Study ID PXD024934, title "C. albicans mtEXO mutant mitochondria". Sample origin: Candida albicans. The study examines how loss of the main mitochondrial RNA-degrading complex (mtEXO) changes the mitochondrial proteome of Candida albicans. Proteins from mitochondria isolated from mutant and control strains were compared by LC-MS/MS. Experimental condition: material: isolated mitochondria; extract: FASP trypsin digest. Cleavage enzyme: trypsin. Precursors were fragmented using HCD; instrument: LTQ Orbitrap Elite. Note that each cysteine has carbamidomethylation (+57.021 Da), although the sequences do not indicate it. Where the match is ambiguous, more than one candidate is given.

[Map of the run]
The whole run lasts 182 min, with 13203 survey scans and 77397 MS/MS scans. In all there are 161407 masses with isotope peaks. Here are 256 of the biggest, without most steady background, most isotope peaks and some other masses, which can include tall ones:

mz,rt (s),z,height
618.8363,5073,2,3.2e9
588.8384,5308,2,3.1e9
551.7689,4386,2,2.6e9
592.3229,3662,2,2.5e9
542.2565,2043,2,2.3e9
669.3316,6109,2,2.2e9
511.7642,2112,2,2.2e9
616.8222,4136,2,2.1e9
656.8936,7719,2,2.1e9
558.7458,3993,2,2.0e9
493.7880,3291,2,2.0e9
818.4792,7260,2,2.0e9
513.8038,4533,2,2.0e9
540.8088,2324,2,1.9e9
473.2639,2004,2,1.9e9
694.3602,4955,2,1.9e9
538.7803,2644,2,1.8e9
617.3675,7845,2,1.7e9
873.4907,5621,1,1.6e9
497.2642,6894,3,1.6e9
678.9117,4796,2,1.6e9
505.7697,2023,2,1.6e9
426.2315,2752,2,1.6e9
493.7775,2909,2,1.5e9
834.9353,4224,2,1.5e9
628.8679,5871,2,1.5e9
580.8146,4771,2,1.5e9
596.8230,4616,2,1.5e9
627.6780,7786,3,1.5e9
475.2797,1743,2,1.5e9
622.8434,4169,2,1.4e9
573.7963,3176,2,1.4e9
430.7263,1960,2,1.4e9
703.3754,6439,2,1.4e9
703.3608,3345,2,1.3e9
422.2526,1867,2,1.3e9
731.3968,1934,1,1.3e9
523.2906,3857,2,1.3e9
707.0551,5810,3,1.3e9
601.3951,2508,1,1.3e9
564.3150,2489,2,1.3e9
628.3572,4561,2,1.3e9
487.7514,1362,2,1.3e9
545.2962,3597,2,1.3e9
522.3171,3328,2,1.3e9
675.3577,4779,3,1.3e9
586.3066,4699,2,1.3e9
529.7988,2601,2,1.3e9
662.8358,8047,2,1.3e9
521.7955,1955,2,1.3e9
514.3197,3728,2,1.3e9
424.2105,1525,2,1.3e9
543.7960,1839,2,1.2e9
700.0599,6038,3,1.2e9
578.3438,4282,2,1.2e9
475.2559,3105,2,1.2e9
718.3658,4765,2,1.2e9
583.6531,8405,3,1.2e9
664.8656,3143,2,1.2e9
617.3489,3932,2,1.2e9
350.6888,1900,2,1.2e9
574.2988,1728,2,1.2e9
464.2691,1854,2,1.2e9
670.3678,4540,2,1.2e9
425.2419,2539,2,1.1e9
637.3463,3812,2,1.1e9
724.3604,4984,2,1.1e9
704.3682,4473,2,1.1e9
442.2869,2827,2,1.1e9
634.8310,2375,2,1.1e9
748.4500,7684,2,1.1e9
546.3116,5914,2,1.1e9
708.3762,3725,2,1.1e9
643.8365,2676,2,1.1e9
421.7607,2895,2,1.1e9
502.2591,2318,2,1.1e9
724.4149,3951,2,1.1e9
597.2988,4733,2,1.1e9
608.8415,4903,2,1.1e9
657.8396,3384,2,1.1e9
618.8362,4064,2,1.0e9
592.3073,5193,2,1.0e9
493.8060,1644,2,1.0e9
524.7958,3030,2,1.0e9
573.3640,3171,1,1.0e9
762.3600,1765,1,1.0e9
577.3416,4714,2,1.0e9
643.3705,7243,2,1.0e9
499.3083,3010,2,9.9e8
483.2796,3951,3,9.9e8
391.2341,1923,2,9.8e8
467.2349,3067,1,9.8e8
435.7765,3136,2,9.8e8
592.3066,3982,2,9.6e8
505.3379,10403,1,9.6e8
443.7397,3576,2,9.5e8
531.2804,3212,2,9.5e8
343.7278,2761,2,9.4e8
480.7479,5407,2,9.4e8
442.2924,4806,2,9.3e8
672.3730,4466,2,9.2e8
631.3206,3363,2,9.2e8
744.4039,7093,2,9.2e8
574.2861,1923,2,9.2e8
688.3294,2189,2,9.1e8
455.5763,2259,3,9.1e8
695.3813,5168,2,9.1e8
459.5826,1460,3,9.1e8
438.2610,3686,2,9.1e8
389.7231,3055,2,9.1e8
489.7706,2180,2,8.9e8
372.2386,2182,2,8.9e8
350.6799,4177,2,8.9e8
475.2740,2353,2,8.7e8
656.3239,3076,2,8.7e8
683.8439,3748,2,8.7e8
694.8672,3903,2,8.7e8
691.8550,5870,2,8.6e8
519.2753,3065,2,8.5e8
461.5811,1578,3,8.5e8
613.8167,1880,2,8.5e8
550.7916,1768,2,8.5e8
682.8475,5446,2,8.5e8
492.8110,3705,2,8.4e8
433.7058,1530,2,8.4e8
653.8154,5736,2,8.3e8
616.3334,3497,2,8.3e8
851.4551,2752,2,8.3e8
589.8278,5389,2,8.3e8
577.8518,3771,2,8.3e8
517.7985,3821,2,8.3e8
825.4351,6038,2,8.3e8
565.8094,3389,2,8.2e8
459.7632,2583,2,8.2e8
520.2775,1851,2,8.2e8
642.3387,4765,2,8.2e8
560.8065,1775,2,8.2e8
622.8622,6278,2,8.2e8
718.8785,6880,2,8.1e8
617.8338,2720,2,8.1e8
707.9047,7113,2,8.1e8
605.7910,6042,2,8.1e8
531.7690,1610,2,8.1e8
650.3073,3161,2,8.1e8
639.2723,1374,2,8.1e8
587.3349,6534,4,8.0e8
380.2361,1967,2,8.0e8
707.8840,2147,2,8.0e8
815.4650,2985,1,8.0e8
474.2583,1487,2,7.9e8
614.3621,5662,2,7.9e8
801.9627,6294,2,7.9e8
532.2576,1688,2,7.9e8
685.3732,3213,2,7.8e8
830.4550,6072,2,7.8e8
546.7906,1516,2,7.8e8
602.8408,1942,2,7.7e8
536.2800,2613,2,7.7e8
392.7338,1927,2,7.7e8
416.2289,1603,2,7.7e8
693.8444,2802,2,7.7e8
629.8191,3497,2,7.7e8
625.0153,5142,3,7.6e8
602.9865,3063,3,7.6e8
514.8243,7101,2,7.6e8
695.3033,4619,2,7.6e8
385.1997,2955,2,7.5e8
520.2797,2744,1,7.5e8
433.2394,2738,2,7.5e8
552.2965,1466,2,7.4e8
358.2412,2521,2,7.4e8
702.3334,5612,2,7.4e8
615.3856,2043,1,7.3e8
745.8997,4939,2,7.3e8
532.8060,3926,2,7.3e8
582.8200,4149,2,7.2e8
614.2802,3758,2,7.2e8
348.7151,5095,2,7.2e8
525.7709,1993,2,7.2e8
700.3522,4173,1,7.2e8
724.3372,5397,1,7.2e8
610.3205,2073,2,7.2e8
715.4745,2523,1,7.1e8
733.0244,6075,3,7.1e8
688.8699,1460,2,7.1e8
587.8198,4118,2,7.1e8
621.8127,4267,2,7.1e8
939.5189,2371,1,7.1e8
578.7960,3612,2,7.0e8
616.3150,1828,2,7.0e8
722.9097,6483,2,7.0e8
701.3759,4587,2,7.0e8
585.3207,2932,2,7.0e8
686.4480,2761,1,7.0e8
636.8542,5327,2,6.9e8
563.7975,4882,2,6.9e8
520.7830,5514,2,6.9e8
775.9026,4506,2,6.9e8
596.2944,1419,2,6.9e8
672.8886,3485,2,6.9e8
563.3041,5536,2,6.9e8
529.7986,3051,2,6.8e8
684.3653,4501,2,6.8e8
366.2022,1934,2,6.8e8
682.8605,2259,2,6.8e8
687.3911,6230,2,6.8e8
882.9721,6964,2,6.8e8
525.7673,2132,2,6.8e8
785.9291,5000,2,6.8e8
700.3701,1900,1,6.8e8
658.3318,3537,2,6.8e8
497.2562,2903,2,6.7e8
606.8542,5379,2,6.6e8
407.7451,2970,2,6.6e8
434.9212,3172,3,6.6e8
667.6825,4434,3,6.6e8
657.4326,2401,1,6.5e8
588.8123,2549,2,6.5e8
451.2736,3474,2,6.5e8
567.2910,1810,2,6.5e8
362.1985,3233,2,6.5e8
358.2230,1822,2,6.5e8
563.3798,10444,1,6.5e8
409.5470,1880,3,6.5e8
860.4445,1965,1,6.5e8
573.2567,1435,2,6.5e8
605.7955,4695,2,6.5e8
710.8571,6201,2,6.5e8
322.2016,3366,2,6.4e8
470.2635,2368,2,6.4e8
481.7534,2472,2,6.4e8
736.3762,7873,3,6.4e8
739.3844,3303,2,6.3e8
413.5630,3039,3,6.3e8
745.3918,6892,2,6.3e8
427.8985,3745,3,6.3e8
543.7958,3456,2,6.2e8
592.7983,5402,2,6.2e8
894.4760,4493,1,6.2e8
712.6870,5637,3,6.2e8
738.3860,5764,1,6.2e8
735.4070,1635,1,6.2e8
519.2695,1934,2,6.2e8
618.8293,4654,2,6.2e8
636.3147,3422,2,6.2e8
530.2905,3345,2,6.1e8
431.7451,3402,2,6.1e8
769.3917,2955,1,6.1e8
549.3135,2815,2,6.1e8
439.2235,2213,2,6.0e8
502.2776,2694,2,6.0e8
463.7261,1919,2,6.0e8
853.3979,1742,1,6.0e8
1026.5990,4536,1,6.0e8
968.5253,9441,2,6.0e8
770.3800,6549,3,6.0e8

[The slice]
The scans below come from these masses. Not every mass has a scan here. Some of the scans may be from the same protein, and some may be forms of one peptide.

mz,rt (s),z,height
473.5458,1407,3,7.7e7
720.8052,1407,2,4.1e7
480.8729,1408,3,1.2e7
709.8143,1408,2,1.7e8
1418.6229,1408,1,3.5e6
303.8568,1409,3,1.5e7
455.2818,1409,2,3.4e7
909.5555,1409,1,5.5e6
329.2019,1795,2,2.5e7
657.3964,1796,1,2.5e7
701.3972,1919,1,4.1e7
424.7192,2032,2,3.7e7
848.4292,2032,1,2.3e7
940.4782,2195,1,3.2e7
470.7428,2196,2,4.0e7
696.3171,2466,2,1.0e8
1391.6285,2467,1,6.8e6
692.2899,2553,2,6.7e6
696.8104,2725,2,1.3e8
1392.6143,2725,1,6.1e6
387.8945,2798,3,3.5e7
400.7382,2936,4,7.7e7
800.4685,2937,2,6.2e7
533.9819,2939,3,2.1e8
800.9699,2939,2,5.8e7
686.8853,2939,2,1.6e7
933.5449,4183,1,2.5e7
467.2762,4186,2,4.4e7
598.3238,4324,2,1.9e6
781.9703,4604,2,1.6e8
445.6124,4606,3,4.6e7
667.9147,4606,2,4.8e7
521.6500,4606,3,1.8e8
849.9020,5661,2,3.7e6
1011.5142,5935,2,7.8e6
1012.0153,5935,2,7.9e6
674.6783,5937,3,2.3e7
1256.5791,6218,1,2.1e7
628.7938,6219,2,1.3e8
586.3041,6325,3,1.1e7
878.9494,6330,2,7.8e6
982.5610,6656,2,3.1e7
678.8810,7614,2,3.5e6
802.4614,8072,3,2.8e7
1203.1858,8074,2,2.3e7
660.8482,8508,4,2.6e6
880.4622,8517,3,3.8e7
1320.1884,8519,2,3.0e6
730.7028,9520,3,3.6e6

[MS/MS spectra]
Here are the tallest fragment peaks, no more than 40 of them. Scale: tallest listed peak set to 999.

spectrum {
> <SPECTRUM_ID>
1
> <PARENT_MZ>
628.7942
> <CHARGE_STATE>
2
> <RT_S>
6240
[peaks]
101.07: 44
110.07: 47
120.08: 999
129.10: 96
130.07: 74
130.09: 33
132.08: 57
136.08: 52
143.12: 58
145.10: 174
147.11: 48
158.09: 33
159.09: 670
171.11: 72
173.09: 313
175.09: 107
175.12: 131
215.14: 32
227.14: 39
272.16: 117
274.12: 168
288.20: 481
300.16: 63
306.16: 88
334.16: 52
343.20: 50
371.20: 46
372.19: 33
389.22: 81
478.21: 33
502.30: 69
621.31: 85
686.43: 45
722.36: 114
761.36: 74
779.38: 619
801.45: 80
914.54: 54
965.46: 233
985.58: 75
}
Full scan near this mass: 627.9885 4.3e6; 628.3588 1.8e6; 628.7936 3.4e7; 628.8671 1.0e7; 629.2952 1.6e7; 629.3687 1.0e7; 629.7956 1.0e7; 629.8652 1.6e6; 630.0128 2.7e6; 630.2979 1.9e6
Top candidate: GSFWGTSMDLR
ID confidence: 0.99
Alternatives: none in contention
Peak identities:
- immonium F, 120.08
- y1-NH3, 158.09
- immonium W, 159.09
- y1, 175.12
- b3-H2O, 274.12
- y2, 288.20
- internal FW-CO, 306.16
- internal FW, 334.16
- b4, 478.21
- y5, 621.31
- y6, 722.36
- y7-H2O, 761.36
- y7, 779.38
- y8, 965.46
Likely interfering peptide: TAVALDAILNQK (2+, m/z 628.87): y1 147.11, b2 173.09, b3 272.16, b4 343.20, y3 389.22, y4 502.30, y6 686.43, y7 801.45, y8 914.54, y9 985.58

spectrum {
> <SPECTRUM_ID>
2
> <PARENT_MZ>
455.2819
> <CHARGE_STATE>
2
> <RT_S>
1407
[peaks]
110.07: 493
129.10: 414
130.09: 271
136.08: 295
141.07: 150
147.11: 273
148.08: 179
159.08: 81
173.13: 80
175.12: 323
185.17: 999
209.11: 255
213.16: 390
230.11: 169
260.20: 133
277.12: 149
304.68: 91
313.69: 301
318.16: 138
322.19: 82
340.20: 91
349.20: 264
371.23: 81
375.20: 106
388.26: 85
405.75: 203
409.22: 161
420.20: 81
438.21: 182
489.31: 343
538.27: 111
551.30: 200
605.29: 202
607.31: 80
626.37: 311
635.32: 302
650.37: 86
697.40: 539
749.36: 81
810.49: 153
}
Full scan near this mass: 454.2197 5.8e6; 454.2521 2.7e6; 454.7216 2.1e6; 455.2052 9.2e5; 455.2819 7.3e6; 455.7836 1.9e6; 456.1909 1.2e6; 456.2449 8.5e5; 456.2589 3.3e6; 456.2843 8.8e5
Top candidate: VLAHTQIK
ID confidence: 0.99
Alternatives: none in contention
Peak identities:
- immonium H, 110.07
- y1-H2O, 129.10
- y1-NH3, 130.09
- y1, 147.11
- a2, 185.17
- internal AH, 209.11
- b2, 213.16
- internal TQ, 230.11
- y2, 260.20
- y5-H2O++, 304.68
- y5++, 313.69
- internal LAH, 322.19
- y6-H2O++, 340.20
- y6++, 349.20
- y3-NH3, 371.23
- y3, 388.26
- y7++, 405.75
- internal AHTQ, 438.21
- y4, 489.31
- y5, 626.37
- b6, 650.37
- y6, 697.40
- y7, 810.49

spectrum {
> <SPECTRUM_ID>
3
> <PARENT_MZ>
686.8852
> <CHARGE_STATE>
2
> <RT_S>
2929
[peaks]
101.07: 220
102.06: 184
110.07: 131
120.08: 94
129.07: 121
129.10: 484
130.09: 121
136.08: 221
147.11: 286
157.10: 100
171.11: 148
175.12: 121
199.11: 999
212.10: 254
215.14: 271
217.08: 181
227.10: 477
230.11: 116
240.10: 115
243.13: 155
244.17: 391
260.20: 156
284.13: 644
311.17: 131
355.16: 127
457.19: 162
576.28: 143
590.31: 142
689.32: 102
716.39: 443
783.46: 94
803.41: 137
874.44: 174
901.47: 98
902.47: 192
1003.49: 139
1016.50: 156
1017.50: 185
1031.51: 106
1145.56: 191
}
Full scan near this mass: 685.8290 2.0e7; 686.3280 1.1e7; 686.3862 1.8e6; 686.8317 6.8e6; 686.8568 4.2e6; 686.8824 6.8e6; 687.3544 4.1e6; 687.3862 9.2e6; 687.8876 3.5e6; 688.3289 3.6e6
Top candidate: PNVAHAPLSELPK
ID confidence: 0.99
Alternatives: none in contention
Peak identities:
- immonium E, 102.06
- immonium H, 110.07
- y1-H2O, 129.10
- y1-NH3, 130.09
- y1, 147.11
- b2, 212.10
- y2, 244.17
- b3, 311.17
- b6, 590.31
- y7, 783.46

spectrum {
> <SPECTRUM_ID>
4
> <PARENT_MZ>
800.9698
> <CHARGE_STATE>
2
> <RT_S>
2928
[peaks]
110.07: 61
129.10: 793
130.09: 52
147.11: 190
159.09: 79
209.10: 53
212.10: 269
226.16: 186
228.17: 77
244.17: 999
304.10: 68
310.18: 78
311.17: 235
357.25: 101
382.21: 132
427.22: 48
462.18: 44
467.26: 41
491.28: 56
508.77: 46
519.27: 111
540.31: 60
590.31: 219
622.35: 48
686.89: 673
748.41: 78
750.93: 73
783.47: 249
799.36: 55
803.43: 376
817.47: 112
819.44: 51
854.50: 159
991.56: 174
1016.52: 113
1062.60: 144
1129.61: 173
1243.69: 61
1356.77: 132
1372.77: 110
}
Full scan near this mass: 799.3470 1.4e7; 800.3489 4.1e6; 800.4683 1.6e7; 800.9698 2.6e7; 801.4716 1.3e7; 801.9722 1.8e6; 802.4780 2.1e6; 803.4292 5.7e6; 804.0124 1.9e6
Top candidate: VKPNVAHAPLSELPK picked at isotope +1
ID confidence: 0.99
Alternatives: none in contention
Peak identities:
- immonium H, 110.07
- y1-H2O, 129.10
- y1-NH3, 130.09
- y1, 147.11
- internal AH, 209.10
- internal PN, 212.10
- y2-H2O, 226.16
- b2, 228.17
- y2, 244.17
- internal PNV, 311.17
- y3, 357.25
- internal PNVA, 382.21
- internal PLSE, 427.22
- internal PNVAH, 519.27
- internal PLSEL, 540.31
- internal PNVAHA, 590.31
- b12++, 622.35
- y13++, 686.89
- y14++, 750.93
- y7, 783.47
- b8, 817.47
- y8, 854.50
- y9, 991.56
- y10, 1062.60
- b12, 1243.69
- b13, 1356.77
- y13, 1372.77

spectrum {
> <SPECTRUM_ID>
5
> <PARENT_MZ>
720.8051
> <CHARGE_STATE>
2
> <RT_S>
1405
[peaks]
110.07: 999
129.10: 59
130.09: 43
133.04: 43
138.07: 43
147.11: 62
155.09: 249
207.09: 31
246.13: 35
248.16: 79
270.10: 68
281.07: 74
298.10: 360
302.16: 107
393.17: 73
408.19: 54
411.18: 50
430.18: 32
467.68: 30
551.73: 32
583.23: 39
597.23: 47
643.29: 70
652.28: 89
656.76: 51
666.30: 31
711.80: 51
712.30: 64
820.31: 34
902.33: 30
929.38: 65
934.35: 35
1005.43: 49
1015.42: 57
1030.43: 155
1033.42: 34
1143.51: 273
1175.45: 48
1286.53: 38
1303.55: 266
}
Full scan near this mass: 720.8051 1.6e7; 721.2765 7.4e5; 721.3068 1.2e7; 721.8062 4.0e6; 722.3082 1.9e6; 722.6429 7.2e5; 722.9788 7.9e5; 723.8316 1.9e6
Top candidate: HCLTGNDNVCTK plus a sodium ion in place of a proton (+21.982 Da), site not determined
ID confidence: 0.90
Alternatives: none in contention
Peak identities:
- immonium H, 110.07
- y1-H2O, 129.10
- y1-NH3, 130.09
- immonium C(cam), 133.04
- y1, 147.11
- y2, 248.16
- a2, 270.10
- b2, 298.10
- b3-H2O, 393.17
- y3, 408.19
- b3, 411.18
- b8++, 467.68
- b10++, 597.23
- y11++, 652.28
- precursor-H2O++, 711.80
- precursor-NH3++, 712.30
- b7, 820.31
- y8, 929.38
- b8, 934.35
- a9, 1005.43
- b9-H2O, 1015.42
- y9, 1030.43
- b9, 1033.42
- y10, 1143.51
- y11-NH3, 1286.53
- y11, 1303.55

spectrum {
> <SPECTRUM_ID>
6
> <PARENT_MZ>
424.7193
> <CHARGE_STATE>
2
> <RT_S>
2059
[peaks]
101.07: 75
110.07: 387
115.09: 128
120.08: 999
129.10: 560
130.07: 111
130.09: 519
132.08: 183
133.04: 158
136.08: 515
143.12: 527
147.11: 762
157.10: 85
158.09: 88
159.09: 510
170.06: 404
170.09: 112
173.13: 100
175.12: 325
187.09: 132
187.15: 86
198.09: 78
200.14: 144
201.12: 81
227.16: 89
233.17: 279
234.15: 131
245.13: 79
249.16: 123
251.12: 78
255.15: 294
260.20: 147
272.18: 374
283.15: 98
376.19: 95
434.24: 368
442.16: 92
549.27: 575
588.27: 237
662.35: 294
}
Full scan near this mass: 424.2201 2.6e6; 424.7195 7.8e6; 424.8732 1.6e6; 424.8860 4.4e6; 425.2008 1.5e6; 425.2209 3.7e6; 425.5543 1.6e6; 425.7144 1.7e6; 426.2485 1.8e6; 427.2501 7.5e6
Top candidate: WIDTASR
ID confidence: 0.98
Alternatives: none in contention
Peak identities:
- y1-NH3, 158.09
- immonium W, 159.09
- y1, 175.12
- y2-NH3, 245.13
- a2, 272.18
- y4, 434.24
- y5, 549.27
- y6, 662.35

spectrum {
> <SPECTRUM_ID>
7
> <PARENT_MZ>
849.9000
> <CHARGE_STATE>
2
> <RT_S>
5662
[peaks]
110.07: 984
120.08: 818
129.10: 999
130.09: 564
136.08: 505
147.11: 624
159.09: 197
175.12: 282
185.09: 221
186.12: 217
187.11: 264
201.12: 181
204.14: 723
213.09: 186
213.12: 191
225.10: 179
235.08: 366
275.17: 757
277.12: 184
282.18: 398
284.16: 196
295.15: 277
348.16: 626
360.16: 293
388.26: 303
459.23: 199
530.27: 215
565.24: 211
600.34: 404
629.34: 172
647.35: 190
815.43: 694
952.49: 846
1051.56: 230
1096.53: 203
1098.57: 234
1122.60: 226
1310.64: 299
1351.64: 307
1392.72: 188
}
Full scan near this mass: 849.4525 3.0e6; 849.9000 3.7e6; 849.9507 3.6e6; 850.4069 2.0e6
Top candidate: M(ox)SIPSTQYGFFYNK
ID confidence: 0.60
Alternatives: none in contention
Peak identities:
- immonium F, 120.08
- y1-H2O, 129.10
- y1-NH3, 130.09
- immonium Y, 136.08
- y1, 147.11
- b2, 235.08
- b3-CH4SO, 284.16
- b3, 348.16
- y11, 1351.64
Likely interfering peptide: VSIFEAVHGSAPDIAGK (2+, m/z 849.45): b2 187.11, y2 204.14, y3 275.17, y9 815.43, y10 952.49, y11 1051.56, b13 1310.64

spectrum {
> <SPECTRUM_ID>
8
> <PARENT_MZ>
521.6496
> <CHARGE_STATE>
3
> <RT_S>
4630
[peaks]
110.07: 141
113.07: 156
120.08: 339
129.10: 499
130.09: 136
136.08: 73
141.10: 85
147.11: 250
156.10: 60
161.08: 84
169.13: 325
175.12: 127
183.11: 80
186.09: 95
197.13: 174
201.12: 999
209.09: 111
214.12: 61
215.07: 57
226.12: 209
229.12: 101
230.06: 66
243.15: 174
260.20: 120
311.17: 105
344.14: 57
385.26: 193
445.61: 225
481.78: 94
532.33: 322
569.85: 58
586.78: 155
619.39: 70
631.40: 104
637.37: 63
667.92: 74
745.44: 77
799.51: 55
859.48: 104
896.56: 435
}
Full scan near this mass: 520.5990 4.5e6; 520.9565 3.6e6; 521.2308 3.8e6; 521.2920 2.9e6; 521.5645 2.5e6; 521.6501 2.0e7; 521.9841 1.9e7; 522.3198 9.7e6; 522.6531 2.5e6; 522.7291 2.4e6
Top candidate: DLPVNKPGAGQLLLK
ID confidence: 0.99
Alternatives: none in contention
Peak identities:
- y1-H2O, 129.10
- y1-NH3, 130.09
- y1, 147.11
- internal GAG, 186.09
- a2, 201.12
- internal PGA, 226.12
- b2, 229.12
- y2, 260.20
- internal PVN, 311.17
- y13+++, 445.61
- y11++, 569.85
- y12++, 619.39
- y13++, 667.92
- y8, 799.51
- y9, 896.56

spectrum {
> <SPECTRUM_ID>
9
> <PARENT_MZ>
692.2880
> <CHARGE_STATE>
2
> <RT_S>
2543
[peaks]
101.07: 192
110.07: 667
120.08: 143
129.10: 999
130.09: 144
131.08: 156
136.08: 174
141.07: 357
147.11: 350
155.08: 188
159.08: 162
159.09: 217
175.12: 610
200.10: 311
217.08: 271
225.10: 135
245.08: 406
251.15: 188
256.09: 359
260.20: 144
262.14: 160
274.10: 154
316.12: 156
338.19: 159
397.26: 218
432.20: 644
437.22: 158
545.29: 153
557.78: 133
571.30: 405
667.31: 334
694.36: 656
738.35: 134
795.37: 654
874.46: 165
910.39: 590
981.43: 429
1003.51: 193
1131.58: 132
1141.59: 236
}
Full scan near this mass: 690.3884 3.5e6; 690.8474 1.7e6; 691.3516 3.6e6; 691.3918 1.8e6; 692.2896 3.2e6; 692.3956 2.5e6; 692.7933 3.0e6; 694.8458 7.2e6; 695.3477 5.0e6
Top candidate: GTDEAN(deam)GATEFDR
ID confidence: 0.99
Alternatives: none in contention
Peak identities:
- immonium F, 120.08
- a2, 131.08
- b2-H2O, 141.07
- b2, 159.08
- y1, 175.12
- b3-H2O, 256.09
- b3, 274.10
- internal DEA, 316.12
- y3, 437.22
- y5, 667.31
- y6, 738.35
- y7, 795.37
- y8, 910.39
- y9, 981.43

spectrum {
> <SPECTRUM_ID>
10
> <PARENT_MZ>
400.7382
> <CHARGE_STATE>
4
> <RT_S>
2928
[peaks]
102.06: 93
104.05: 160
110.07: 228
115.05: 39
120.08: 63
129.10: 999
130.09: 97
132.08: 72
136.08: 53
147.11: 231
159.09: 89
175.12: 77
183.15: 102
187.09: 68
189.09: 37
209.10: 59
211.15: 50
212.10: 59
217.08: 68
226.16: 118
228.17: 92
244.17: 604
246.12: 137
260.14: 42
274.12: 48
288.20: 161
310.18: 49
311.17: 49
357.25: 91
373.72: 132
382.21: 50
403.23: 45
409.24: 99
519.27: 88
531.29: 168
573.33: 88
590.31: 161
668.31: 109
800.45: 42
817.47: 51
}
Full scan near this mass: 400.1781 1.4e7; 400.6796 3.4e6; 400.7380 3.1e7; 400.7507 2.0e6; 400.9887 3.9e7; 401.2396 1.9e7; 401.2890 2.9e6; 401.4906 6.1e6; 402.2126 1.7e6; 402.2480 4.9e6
Relative to scan 3, this peptide measures about 227.17 Da heavier. Recurring here: that scan's y1 and y2. Shifted by that mass: that scan's b6 to 817.47 (b8 here).
Top candidate: VKPNVAHAPLSELPK
ID confidence: 0.99
Alternatives: none in contention
Peak identities:
- immonium E, 102.06
- immonium H, 110.07
- y1-H2O, 129.10
- y1-NH3, 130.09
- y1, 147.11
- b2-NH3, 211.15
- y2-H2O, 226.16
- b2, 228.17
- y2, 244.17
- internal PNV, 311.17
- y3, 357.25
- b7++, 373.72
- internal PNVA, 382.21
- b8++, 409.24
- internal PNVAH, 519.27
- y5, 573.33
- internal PNVAHA, 590.31
- b8-NH3, 800.45
- b8, 817.47

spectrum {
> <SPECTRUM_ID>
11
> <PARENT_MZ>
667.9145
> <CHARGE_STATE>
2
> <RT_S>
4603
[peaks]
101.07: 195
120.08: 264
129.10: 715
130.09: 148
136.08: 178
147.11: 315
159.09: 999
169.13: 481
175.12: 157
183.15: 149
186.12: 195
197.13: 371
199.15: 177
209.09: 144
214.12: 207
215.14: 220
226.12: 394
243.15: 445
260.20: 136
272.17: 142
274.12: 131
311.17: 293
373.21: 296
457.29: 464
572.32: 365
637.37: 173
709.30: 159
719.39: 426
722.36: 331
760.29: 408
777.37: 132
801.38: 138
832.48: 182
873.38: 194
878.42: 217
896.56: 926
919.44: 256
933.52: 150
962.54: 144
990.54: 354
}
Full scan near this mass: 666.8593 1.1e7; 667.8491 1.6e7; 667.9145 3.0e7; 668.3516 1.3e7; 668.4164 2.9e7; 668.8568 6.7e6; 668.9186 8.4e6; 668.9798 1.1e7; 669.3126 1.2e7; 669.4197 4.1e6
Against scan 8, this peptide measures about 228.11 Da lighter. The two peak together, so the shorter may have broken off the longer in the ion source. Recurring here: that scan's y1, y2 and y9.
Top candidate: PVNKPGAGQLLLK
ID confidence: 0.99
Alternatives: none in contention
Peak identities:
- immonium Q, 101.07
- y1-H2O, 129.10
- y1-NH3, 130.09
- y1, 147.11
- a2, 169.13
- b2, 197.13
- internal PGA, 226.12
- y2, 260.20
- b3, 311.17
- y9, 896.56

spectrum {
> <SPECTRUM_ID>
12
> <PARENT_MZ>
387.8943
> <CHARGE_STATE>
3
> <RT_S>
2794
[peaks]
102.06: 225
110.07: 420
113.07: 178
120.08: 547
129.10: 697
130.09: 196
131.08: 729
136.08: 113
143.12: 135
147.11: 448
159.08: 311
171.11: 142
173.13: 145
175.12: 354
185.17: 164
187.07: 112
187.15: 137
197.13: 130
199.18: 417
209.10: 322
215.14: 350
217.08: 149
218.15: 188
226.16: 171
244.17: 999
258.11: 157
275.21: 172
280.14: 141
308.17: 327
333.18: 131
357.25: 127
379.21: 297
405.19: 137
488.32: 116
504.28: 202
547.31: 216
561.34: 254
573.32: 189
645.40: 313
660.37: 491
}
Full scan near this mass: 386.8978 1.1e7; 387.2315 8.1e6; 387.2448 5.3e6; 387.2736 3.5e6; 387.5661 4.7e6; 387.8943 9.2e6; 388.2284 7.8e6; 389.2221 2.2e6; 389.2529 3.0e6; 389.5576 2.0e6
Relative to scan 3, this peptide measures about 211.09 Da lighter. Shared peaks include that scan's y1 and y2. Shifted by that mass: scan 3's b6 to 379.21 (b4 here).
Top candidate: VAHAPLSELPK
ID confidence: 0.99
Alternatives: none in contention
Peak identities:
- immonium E, 102.06
- immonium H, 110.07
- y1-H2O, 129.10
- y1-NH3, 130.09
- a2, 143.12
- y1, 147.11
- b2, 171.11
- y2-H2O, 226.16
- y2, 244.17
- internal AHA, 280.14
- b3, 308.17
- y3, 357.25
- b4, 379.21
- y5, 573.32

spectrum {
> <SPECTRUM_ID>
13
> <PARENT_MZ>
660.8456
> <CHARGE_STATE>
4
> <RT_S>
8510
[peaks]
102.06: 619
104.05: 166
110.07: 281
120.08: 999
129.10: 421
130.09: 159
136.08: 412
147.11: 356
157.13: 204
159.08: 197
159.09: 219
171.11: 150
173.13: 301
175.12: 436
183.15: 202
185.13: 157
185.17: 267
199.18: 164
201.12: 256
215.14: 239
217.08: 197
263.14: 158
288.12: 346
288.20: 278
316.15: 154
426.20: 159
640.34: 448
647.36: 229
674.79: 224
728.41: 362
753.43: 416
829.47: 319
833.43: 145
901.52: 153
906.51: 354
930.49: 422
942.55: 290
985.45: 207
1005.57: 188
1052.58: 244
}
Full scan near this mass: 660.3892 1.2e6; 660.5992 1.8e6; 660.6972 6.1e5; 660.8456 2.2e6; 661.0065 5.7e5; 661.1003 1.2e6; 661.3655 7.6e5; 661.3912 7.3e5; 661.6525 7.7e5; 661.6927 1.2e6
Top candidate: IPDNVTSEEAAAITDAVLTPYHAIK picked at isotope +1
ID confidence: 0.40
Alternatives: IPDN(deam)VTSEEAAAITDAVLTPYHAIK (0.20)
Peak identities for the first candidate:
- immonium E, 102.06
- immonium H, 110.07
- y1-H2O, 129.10
- y1-NH3, 130.09
- immonium Y, 136.08
- y1, 147.11
- a2, 183.15
- internal TDA, 288.12
- internal PDNV, 426.20
- y6, 728.41
- y7, 829.47
- y8, 942.55
- b9, 985.45

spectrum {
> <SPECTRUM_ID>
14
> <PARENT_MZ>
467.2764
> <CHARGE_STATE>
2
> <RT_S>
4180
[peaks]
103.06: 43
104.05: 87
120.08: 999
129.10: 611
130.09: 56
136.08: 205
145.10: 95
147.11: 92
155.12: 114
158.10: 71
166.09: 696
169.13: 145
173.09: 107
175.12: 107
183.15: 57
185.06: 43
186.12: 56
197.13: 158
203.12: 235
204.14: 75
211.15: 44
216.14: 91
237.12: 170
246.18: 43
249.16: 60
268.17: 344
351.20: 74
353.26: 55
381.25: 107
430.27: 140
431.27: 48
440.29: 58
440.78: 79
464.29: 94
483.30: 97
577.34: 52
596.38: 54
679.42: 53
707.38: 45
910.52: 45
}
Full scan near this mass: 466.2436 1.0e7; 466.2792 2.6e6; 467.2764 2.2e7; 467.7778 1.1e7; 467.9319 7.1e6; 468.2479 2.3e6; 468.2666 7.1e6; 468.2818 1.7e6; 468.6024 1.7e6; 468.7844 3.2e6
Top candidate: SKPVALTAF
ID confidence: 0.99
Alternatives: none in contention
Peak identities:
- immonium F, 120.08
- y1, 166.09
- b2, 216.14
- y2, 237.12
- internal PVA, 268.17
- internal PVAL, 381.25
- b5, 483.30
- b6, 596.38
- b7-H2O, 679.42

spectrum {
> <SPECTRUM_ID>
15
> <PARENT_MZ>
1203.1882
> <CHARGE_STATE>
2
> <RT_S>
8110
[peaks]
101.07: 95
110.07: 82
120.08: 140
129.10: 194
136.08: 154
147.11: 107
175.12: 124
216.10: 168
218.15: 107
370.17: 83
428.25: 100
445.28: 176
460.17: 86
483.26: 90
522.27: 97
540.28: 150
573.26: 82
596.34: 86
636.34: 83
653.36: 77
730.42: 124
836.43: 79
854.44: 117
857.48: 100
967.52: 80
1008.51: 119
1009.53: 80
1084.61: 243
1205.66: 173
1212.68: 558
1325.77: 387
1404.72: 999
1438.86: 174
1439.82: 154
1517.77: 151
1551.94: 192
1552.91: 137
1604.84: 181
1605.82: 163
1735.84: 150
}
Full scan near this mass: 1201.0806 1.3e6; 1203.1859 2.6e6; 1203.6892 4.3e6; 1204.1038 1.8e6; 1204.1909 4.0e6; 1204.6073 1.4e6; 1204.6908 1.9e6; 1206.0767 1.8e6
Top candidate: SAGVGPASNILIIGAGGLGGNAIQVAK
ID confidence: 0.90
Alternatives: none in contention
Peak identities:
- immonium Q, 101.07
- y1-H2O, 129.10
- y1, 147.11
- b3, 216.10
- y2, 218.15
- internal PASN, 370.17
- y4-NH3, 428.25
- y4, 445.28
- internal PASNI, 483.26
- b7-H2O, 522.27
- b7, 540.28
- internal PASNIL, 596.34
- b10-H2O, 836.43
- b10, 854.44
- y9, 857.48
- b11, 967.52
- y12, 1084.61
- y14, 1212.68
- y15, 1325.77
- y16, 1438.86
- y17, 1551.94

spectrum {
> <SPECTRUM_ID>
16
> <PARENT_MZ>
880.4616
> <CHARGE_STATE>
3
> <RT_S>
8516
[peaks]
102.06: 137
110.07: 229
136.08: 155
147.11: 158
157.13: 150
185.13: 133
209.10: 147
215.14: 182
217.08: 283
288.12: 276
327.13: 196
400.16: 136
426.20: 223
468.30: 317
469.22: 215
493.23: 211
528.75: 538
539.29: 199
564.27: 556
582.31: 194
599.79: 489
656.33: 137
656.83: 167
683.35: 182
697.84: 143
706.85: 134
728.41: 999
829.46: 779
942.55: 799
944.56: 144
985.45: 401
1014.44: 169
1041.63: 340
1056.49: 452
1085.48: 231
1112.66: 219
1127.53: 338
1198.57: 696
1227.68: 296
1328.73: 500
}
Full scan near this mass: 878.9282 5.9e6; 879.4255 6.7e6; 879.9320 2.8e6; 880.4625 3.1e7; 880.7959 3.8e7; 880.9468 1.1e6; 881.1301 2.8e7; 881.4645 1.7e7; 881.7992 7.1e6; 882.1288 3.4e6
Top candidate: PIDNVTSEEAAAITDAVLTPYHAIK
ID confidence: 0.55
Alternatives: IPDNVTSEEAAAITDAVLTPYHAIK (0.20)
Peak identities for the first candidate:
- immonium E, 102.06
- immonium H, 110.07
- immonium Y, 136.08
- y1, 147.11
- internal AI-CO, 157.13
- internal AI, 185.13
- internal HA, 209.10
- internal IT, 215.14
- internal SE, 217.08
- internal TDA, 288.12
- y4, 468.30
- internal PYHA, 469.22
- b5, 539.29
- internal PYHAI, 582.31
- y6, 728.41
- y7, 829.46
- y8, 942.55
- b9, 985.45
- b10, 1056.49
- y10, 1112.66
- b11, 1127.53
- b12, 1198.57
- y11, 1227.68
- y12, 1328.73

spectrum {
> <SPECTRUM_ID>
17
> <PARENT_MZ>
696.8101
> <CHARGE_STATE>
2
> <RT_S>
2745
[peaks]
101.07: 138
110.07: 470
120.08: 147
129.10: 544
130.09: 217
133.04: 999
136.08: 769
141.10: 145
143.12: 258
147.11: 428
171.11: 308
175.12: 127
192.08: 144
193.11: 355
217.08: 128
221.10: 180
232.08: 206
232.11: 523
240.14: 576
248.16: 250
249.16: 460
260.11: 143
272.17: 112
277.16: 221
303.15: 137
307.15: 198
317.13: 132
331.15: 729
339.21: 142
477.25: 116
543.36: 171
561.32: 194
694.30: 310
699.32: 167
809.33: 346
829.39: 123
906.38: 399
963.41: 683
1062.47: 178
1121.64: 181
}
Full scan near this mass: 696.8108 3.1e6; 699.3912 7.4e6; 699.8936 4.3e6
Top candidate: VACVGPN(deam)GCGLCK
ID confidence: 0.99
Alternatives: none in contention
Peak identities:
- y1-H2O, 129.10
- y1-NH3, 130.09
- immonium C(cam), 133.04
- a2, 143.12
- y1, 147.11
- b2, 171.11
- a3, 303.15
- y2, 307.15
- internal CVG, 317.13
- b3, 331.15
- y4, 477.25
- y6, 694.30
- b7, 699.32
- y7, 809.33
- y8, 906.38
- y9, 963.41
- y10, 1062.47

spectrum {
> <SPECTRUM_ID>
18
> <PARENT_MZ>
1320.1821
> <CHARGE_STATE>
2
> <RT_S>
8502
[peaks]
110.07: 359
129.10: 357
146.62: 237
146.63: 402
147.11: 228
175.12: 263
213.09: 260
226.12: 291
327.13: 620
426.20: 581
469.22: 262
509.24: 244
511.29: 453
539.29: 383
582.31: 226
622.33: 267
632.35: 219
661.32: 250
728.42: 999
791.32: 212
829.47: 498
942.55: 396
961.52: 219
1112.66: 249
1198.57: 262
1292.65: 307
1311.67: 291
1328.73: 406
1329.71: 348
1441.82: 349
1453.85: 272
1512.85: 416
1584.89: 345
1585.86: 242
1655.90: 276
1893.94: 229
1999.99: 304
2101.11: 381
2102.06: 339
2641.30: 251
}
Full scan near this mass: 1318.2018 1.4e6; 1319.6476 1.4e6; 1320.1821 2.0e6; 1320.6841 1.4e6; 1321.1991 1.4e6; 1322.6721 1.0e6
Top candidate: IPDNVTSEEAAAITDAVLTPYHAIK
ID confidence: 0.90
Alternatives: none in contention
Peak identities:
- immonium H, 110.07
- y1-H2O, 129.10
- y1, 147.11
- internal PD, 213.09
- internal PDN, 327.13
- internal PDNV, 426.20
- a5, 511.29
- b5, 539.29
- internal PYHAI, 582.31
- b6-H2O, 622.33
- y6, 728.42
- y7, 829.47
- y8, 942.55
- y10, 1112.66
- b12, 1198.57
- precursor-NH3++, 1311.67
- y12, 1328.73
- y13, 1441.82
- y14, 1512.85
- b19-H2O, 1893.94
- y20, 2101.11

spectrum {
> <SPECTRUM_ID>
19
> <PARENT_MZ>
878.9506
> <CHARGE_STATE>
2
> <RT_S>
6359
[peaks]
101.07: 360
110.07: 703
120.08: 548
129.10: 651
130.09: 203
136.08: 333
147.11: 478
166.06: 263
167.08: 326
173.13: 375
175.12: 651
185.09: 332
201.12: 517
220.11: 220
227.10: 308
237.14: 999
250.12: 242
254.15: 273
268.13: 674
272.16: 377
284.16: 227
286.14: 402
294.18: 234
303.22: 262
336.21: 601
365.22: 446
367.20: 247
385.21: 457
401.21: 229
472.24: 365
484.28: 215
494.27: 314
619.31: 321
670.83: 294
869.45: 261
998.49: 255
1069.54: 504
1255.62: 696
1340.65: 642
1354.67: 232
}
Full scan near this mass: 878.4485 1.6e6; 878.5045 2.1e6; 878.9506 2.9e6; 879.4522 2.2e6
Top candidate: SLTTVWAEHLSEEVR
ID confidence: 0.99
Alternatives: none in contention
Peak identities:
- immonium H, 110.07
- a2, 173.13
- y1, 175.12
- b2, 201.12
- b3-H2O, 284.16
- b4-H2O, 385.21
- b5-H2O, 484.28
- y5, 619.31
- y7, 869.45
- y8, 998.49
- y9, 1069.54
- y10, 1255.62
- b12, 1354.67

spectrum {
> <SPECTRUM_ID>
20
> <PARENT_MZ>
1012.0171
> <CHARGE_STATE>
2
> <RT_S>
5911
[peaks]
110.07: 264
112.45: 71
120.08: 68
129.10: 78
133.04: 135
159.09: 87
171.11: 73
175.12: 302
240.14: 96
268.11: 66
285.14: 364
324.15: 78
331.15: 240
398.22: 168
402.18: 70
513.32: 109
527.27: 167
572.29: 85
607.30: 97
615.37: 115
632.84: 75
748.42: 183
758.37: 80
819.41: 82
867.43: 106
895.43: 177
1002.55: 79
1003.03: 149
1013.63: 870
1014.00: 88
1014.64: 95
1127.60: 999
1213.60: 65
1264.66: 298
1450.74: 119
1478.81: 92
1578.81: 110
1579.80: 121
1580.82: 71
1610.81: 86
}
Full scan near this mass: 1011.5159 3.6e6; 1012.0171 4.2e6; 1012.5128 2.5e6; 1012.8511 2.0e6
Top candidate: VACIGAWHPANVNWTVAR picked at isotope +1
ID confidence: 0.90
Alternatives: none in contention
Peak identities:
- immonium H, 110.07
- immonium C(cam), 133.04
- immonium W, 159.09
- b2, 171.11
- y1, 175.12
- internal WH, 324.15
- b3, 331.15
- internal NWT, 402.18
- b6, 572.29
- y11++, 632.84
- b7, 758.37
- a8, 867.43
- b8, 895.43
- y10, 1127.60
- y11, 1264.66
- y12, 1450.74
- y14, 1578.81
- y14 iso1, 1579.80

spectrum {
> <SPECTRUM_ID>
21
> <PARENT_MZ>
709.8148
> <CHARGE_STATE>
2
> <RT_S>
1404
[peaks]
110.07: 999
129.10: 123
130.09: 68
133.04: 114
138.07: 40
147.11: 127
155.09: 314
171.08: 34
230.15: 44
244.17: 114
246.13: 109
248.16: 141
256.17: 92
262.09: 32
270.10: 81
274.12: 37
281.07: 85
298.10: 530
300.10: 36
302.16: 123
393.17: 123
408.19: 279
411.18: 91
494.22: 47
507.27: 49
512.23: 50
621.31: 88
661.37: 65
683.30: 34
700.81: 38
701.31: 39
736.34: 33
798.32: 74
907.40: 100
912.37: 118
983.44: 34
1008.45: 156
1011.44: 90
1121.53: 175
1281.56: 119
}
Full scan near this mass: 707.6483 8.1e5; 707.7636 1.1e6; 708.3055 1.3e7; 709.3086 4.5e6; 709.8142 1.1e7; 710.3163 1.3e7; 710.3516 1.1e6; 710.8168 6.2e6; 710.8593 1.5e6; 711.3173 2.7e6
Against scan 5, the neutral mass is about 21.98 Da lighter. The peaks in common include that scan's b2, b3, y1, y2 and y3. Shifted by that mass: scan 5's b7 to 798.32, b8 to 912.37, b9 to 1011.44, y8 to 907.40, y9 to 1008.45.
Top candidate: HCLTGNDNVCTK
ID confidence: 0.99
Alternatives: none in contention
Peak identities:
- immonium H, 110.07
- y1-H2O, 129.10
- y1-NH3, 130.09
- immonium C(cam), 133.04
- y1, 147.11
- y2-H2O, 230.15
- internal CL-CO, 246.13
- y2, 248.16
- internal CT, 262.09
- a2, 270.10
- internal CL, 274.12
- b2, 298.10
- b3-H2O, 393.17
- y3, 408.19
- b3, 411.18
- b4-H2O, 494.22
- y4, 507.27
- b4, 512.23
- y5, 621.31
- b6, 683.30
- precursor-H2O++, 700.81
- precursor-NH3++, 701.31
- y6, 736.34
- b7, 798.32
- y8, 907.40
- b8, 912.37
- a9, 983.44
- y9, 1008.45
- b9, 1011.44
- y10, 1121.53
- y11, 1281.56

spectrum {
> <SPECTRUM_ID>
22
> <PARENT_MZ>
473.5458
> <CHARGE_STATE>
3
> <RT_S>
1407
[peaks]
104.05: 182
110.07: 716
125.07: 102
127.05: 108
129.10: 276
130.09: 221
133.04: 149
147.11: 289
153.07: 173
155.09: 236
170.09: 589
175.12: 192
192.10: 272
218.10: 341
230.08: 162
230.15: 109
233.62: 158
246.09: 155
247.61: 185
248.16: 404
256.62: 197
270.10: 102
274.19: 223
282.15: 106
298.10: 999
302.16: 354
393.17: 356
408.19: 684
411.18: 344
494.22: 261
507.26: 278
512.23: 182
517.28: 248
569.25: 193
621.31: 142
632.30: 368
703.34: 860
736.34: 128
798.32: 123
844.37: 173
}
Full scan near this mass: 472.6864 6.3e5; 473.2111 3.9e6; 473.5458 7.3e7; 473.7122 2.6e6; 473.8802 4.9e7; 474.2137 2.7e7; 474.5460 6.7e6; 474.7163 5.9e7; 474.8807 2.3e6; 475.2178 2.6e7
The same neutral mass as scan 21, in a different charge state and at about the same time. Shared peaks include that scan's b4, b7, y1, y2, y3, y4, y5 and y6.
Top candidate: HCLTGNDNVCTK
ID confidence: 0.99
Alternatives: none in contention
Peak identities:
- immonium H, 110.07
- y1-H2O, 129.10
- y1-NH3, 130.09
- immonium C(cam), 133.04
- y1, 147.11
- internal ND, 230.08
- y2-H2O, 230.15
- b4-H2O++, 247.61
- y2, 248.16
- b4++, 256.62
- a2, 270.10
- b2, 298.10
- b3-H2O, 393.17
- y3, 408.19
- b3, 411.18
- b4-H2O, 494.22
- y4, 507.26
- b4, 512.23
- b5, 569.25
- y5, 621.31
- y6, 736.34
- b7, 798.32

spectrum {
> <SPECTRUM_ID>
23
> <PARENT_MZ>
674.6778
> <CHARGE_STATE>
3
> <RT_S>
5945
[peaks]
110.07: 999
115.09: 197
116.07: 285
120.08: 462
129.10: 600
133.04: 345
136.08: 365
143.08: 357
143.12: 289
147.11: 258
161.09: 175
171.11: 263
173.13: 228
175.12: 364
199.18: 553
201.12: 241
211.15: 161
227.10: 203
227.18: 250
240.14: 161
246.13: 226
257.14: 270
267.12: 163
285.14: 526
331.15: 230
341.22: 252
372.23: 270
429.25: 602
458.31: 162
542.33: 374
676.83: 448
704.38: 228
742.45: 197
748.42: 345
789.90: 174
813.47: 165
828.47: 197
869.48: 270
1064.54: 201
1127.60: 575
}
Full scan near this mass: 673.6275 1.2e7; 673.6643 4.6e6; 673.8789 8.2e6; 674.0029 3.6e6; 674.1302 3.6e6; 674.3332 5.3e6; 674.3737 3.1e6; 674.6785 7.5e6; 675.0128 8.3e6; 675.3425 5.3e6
Top candidate: VACIGAWHPANVNWTVAR
ID confidence: 0.90
Alternatives: none in contention
Peak identities:
- immonium H, 110.07
- immonium C(cam), 133.04
- a2, 143.12
- b2, 171.11
- y1, 175.12
- b3, 331.15
- y4-NH3, 429.25
- y14++, 789.90
- y10, 1127.60

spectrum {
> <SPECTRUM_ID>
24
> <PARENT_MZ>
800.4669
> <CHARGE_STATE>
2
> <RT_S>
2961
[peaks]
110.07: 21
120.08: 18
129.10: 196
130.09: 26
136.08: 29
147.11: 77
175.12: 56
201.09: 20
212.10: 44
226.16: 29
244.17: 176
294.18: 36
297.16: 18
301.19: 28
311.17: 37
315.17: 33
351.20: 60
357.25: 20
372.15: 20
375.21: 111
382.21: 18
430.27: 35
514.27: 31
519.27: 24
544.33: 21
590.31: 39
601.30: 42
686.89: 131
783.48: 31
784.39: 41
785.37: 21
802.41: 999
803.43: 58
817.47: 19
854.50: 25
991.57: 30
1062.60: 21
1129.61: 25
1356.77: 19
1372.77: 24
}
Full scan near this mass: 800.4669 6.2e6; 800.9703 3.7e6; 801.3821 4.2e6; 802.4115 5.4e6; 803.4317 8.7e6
The same neutral mass as scan 10, at another charge. The peaks in common include scan 10's b8, y1, y2 and y3.
Top candidate: VKPNVAHAPLSELPK
ID confidence: 0.99
Alternatives: none in contention
Peak identities:
- immonium H, 110.07
- y1-H2O, 129.10
- y1-NH3, 130.09
- y1, 147.11
- y2-H2O, 226.16
- y2, 244.17
- internal PNV, 311.17
- y3, 357.25
- internal PNVA, 382.21
- internal PNVAH, 519.27
- internal PNVAHA, 590.31
- y13++, 686.89
- b8, 817.47
- y8, 854.50
- y9, 991.57
- y10, 1062.60
- b13, 1356.77
- y13, 1372.77

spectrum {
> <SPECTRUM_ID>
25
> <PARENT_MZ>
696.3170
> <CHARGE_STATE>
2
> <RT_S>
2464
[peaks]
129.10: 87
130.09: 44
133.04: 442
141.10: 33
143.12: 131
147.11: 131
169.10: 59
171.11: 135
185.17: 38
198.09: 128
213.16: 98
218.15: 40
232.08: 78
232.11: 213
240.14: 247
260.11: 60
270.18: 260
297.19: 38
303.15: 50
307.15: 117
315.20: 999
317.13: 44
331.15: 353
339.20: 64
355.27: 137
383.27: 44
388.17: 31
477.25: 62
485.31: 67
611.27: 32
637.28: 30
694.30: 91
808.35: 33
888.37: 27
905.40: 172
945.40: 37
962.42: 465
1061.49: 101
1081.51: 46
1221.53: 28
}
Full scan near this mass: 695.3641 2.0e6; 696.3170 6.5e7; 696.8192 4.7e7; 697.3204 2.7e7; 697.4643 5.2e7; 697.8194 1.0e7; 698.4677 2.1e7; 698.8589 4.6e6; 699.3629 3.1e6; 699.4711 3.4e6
Against scan 17, the neutral mass is about 0.99 Da lighter. Recurring here: that scan's b2, b3, y1, y2, y4 and y6. Shifted by that mass: that scan's y7 to 808.35, y8 to 905.40, y9 to 962.42, y10 to 1061.49.
Top candidate: VACVGPNGCGLCK
ID confidence: 0.99
Alternatives: none in contention
Peak identities:
- y1-H2O, 129.10
- y1-NH3, 130.09
- immonium C(cam), 133.04
- a2, 143.12
- y1, 147.11
- b2, 171.11
- a3, 303.15
- y2, 307.15
- internal CVG, 317.13
- b3, 331.15
- internal ACVG, 388.17
- y4, 477.25
- y11++, 611.27
- y5, 637.28
- y6, 694.30
- y7, 808.35
- y8-NH3, 888.37
- y8, 905.40
- y9-NH3, 945.40
- y9, 962.42
- y10, 1061.49
- y11, 1221.53

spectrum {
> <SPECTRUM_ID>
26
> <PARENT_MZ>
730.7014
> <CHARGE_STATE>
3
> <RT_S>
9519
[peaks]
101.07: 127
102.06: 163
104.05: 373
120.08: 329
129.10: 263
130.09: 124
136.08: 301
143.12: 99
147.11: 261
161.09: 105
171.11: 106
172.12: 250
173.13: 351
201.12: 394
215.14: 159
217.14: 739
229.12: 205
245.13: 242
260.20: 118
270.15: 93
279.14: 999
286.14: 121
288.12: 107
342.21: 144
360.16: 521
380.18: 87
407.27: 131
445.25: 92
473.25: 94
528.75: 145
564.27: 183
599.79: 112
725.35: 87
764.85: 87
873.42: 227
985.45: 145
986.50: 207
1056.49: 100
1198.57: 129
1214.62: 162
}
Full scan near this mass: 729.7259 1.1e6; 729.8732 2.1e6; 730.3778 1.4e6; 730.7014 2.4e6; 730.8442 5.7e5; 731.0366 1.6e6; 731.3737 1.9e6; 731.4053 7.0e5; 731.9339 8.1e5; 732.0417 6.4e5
Top candidate: IPDNVTSEEAAAITDAVLTPY
ID confidence: 0.90
Alternatives: none in contention
Peak identities:
- immonium E, 102.06
- immonium Y, 136.08
- y2, 279.14
- internal DAV, 286.14
- internal TDA, 288.12
- y3, 380.18
- b9, 985.45
- b10, 1056.49
- b12, 1198.57

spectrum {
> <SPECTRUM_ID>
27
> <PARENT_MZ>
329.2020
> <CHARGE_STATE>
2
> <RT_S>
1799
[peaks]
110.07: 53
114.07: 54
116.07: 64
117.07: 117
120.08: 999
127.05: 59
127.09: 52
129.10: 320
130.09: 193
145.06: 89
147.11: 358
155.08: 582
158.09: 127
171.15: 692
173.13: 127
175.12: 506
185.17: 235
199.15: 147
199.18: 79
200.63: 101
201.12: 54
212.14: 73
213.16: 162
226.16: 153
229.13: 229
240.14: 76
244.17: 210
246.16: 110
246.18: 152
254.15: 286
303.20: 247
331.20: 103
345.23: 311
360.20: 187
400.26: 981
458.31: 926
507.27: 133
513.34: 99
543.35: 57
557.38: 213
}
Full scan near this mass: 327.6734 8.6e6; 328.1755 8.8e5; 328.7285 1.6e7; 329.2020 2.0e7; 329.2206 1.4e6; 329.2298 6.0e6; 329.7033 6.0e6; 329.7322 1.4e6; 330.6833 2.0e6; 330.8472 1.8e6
Top candidate: GSIPGVK
ID confidence: 0.98
Alternatives: none in contention
Peak identities:
- a2, 117.07
- b2-H2O, 127.05
- y1-H2O, 129.10
- y1-NH3, 130.09
- b2, 145.06
- y1, 147.11
- y4++, 200.63
- b3-H2O, 240.14
- y2, 246.18
- internal PGV, 254.15
- y3, 303.20
- y4, 400.26
- y5, 513.34

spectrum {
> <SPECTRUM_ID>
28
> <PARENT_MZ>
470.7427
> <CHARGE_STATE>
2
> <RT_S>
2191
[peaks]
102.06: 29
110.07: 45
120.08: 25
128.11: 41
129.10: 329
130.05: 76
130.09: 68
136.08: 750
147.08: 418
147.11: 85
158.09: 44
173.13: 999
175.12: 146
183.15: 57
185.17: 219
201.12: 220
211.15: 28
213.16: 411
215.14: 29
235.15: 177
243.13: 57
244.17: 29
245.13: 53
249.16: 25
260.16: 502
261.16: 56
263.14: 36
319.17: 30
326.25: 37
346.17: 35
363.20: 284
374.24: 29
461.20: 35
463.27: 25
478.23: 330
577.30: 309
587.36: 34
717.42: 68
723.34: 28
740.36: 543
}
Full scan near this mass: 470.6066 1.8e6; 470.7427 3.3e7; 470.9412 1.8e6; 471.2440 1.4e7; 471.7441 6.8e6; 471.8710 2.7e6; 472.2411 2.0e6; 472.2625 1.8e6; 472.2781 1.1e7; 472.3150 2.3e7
Top candidate: SLYVDTSR
ID confidence: 0.99
Alternatives: none in contention
Peak identities:
- immonium Y, 136.08
- y1-NH3, 158.09
- a2, 173.13
- y1, 175.12
- b2, 201.12
- internal YV-CO, 235.15
- y2-NH3, 245.13
- internal YV, 263.14
- b3-H2O, 346.17
- y3, 363.20
- y4-NH3, 461.20
- y4, 478.23
- y5, 577.30
- y6-NH3, 723.34
- y6, 740.36

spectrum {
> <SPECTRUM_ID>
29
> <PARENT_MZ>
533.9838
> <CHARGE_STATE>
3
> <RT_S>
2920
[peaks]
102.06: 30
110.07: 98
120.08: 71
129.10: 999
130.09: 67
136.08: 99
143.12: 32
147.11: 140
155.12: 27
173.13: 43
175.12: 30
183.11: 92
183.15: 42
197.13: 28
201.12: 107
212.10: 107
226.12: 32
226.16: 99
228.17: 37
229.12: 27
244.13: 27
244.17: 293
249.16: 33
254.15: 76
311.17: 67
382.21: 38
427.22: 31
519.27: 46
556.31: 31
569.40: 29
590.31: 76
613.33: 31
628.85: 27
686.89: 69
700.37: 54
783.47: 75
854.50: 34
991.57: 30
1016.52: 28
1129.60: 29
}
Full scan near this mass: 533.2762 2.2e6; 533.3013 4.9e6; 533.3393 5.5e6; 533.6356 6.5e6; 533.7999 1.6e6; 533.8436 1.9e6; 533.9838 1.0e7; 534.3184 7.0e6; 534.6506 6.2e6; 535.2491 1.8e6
Same neutral mass as scan 10, in a different charge state and at about the same time. Recurring here: that scan's b2, y1 and y2.
Top candidate: VKPNVAHAPLSELPK
ID confidence: 0.90
Alternatives: none in contention
Peak identities:
- immonium E, 102.06
- immonium H, 110.07
- y1-H2O, 129.10
- y1-NH3, 130.09
- y1, 147.11
- y2-H2O, 226.16
- b2, 228.17
- y2, 244.17
- internal PNV, 311.17
- internal PNVA, 382.21
- internal PLSE, 427.22
- internal PNVAH, 519.27
- internal PNVAHA, 590.31
- y13++, 686.89
- y7, 783.47
- y8, 854.50
- y9, 991.57

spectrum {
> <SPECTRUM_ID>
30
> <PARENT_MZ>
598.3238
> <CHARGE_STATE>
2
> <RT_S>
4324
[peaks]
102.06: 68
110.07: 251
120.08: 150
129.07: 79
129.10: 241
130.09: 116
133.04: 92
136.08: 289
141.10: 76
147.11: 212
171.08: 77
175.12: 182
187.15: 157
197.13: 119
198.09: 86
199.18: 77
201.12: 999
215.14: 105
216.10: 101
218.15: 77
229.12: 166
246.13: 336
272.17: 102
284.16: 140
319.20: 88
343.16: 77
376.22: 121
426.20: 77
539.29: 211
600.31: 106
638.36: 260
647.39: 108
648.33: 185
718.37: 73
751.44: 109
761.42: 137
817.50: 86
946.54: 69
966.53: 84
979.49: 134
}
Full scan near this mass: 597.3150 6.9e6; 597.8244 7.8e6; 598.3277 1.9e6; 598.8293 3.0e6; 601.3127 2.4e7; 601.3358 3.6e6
Top candidate: none found

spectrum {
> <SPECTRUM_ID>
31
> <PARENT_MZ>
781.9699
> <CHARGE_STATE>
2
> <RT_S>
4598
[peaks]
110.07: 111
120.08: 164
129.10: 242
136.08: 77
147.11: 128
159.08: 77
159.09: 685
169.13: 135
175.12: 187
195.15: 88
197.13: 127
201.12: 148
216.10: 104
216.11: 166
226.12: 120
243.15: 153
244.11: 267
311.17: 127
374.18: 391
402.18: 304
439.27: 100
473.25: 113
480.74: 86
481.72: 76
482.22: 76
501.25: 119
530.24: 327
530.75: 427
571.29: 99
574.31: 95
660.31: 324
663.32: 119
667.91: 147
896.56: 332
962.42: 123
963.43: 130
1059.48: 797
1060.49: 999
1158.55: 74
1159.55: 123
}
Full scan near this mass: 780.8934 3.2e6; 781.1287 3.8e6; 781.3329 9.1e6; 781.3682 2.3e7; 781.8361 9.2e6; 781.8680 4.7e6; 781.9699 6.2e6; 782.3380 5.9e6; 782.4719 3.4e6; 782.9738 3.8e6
The same neutral mass as scan 8, in a different charge state. The peaks in common include scan 8's y1, y9 and y13++.
Top candidate: DLPVNKPGAGQLLLK
ID confidence: 0.60
Alternatives: none in contention
Peak identities:
- y1-H2O, 129.10
- y1, 147.11
- a2, 201.12
- y13++, 667.91
- y9, 896.56

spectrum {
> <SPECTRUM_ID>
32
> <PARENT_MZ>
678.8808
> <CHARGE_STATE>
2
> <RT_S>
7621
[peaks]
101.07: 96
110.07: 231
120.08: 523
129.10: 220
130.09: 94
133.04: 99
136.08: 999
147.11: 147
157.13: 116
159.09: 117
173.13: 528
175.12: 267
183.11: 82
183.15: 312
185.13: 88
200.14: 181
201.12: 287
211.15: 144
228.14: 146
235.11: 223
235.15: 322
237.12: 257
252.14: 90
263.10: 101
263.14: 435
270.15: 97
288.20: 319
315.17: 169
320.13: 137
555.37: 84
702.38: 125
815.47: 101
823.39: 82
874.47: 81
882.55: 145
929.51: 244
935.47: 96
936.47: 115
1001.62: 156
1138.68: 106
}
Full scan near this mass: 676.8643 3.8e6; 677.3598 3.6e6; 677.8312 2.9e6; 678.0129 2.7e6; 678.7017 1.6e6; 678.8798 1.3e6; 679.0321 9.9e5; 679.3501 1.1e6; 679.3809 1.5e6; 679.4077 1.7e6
Top candidate: SLNINLADLDLR
ID confidence: 0.99
Alternatives: none in contention
Peak identities:
- a2, 173.13
- y1, 175.12
- b2-H2O, 183.11
- b2, 201.12
- y2, 288.20
- b3, 315.17
- y6, 702.38
- y7, 815.47
- y8, 929.51

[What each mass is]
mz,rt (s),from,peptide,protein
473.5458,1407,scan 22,HCLTGNDNVCTK,ADH5
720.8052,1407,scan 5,"HCLTGNDNVCTK and a sodium ion in place of a proton (+21.982 Da), position not fixed by the fragments",ADH5
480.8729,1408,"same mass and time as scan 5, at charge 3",HCLTGNDNVCTK with a sodium ion in place of a proton (+21.982 Da); the site is not settled,ADH5
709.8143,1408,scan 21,HCLTGNDNVCTK,ADH5
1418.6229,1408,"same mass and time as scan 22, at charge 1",HCLTGNDNVCTK,ADH5
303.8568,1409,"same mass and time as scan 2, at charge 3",VLAHTQIK,RPL3
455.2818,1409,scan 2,VLAHTQIK,RPL3
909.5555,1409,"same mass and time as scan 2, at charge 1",VLAHTQIK,RPL3
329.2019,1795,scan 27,GSIPGVK,RPL3
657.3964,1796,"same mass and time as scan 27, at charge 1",GSIPGVK,RPL3
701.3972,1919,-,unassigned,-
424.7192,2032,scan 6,WIDTASR,RPL3
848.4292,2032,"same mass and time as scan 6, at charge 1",WIDTASR,RPL3
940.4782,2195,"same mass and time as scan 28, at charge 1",SLYVDTSR,RPL3
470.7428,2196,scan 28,SLYVDTSR,RPL3
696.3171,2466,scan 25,VACVGPNGCGLCK,ADH5
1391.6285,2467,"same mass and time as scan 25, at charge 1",VACVGPNGCGLCK,ADH5
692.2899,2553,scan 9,GTDEAN(deam)GATEFDR,RPL3
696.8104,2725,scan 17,VACVGPN(deam)GCGLCK,ADH5
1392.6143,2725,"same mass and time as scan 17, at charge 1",VACVGPN(deam)GCGLCK,ADH5
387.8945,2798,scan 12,VAHAPLSELPK,ADH5
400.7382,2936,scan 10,VKPNVAHAPLSELPK,ADH5
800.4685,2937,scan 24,VKPNVAHAPLSELPK,ADH5
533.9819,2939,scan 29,VKPNVAHAPLSELPK,ADH5
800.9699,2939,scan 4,VKPNVAHAPLSELPK picked at isotope +1,ADH5
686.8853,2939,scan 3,PNVAHAPLSELPK,ADH5
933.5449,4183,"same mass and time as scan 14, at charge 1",SKPVALTAF,RPL3
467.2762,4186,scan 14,SKPVALTAF,RPL3
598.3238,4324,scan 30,unassigned,-
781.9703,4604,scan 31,DLPVNKPGAGQLLLK (uncertain),"ADH5, if the peptide is right"
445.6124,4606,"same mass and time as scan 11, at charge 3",PVNKPGAGQLLLK,ADH5
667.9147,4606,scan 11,PVNKPGAGQLLLK,ADH5
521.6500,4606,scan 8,DLPVNKPGAGQLLLK,ADH5
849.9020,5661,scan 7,M(ox)SIPSTQYGFFYNK (uncertain),"ADH5, if the peptide is right"
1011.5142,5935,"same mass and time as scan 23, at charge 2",VACIGAWHPANVNWTVAR,RPL3
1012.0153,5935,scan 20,VACIGAWHPANVNWTVAR picked at isotope +1,RPL3
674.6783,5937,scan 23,VACIGAWHPANVNWTVAR,RPL3
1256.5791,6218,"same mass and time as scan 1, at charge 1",GSFWGTSMDLR,ADH5
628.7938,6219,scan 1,GSFWGTSMDLR,ADH5
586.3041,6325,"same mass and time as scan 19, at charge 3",SLTTVWAEHLSEEVR,RPL3
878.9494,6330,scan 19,SLTTVWAEHLSEEVR,RPL3
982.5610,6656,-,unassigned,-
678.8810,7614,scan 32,SLNINLADLDLR,ADH5
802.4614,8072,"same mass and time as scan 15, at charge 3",SAGVGPASNILIIGAGGLGGNAIQVAK,ADH5
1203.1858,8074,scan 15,SAGVGPASNILIIGAGGLGGNAIQVAK,ADH5
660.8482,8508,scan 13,IPDNVTSEEAAAITDAVLTPYHAIK picked at isotope +1 (only a guess),"ADH5, if the peptide is right"
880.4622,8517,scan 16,PIDNVTSEEAAAITDAVLTPYHAIK (uncertain),-
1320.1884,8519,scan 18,IPDNVTSEEAAAITDAVLTPYHAIK,ADH5
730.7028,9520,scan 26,IPDNVTSEEAAAITDAVLTPY,ADH5

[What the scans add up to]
- Scans 1, 3, 4, 5, 8, 10, 11, 12, 15, 17, 18, 21, 22, 24, 25, 26, 29 and 32: 12 peptides of Adh5p (ADH5, A0A1D8PS45). These scans cover residues 23-37, 87-111, 140-191, 266-277, 283-293 and 304-318 of its 336 residues. Scans 7, 13 and 31 may belong here too.
- Scans 2, 6, 9, 14, 19, 20, 23, 27 and 28: 8 peptides of Large ribosomal subunit protein uL3 (RPL3, Q59LS1). These scans cover residues 38-46, 101-115, 160-167, 249-266, 288-300, 326-332, 341-348 and 358-364 of its 389 residues.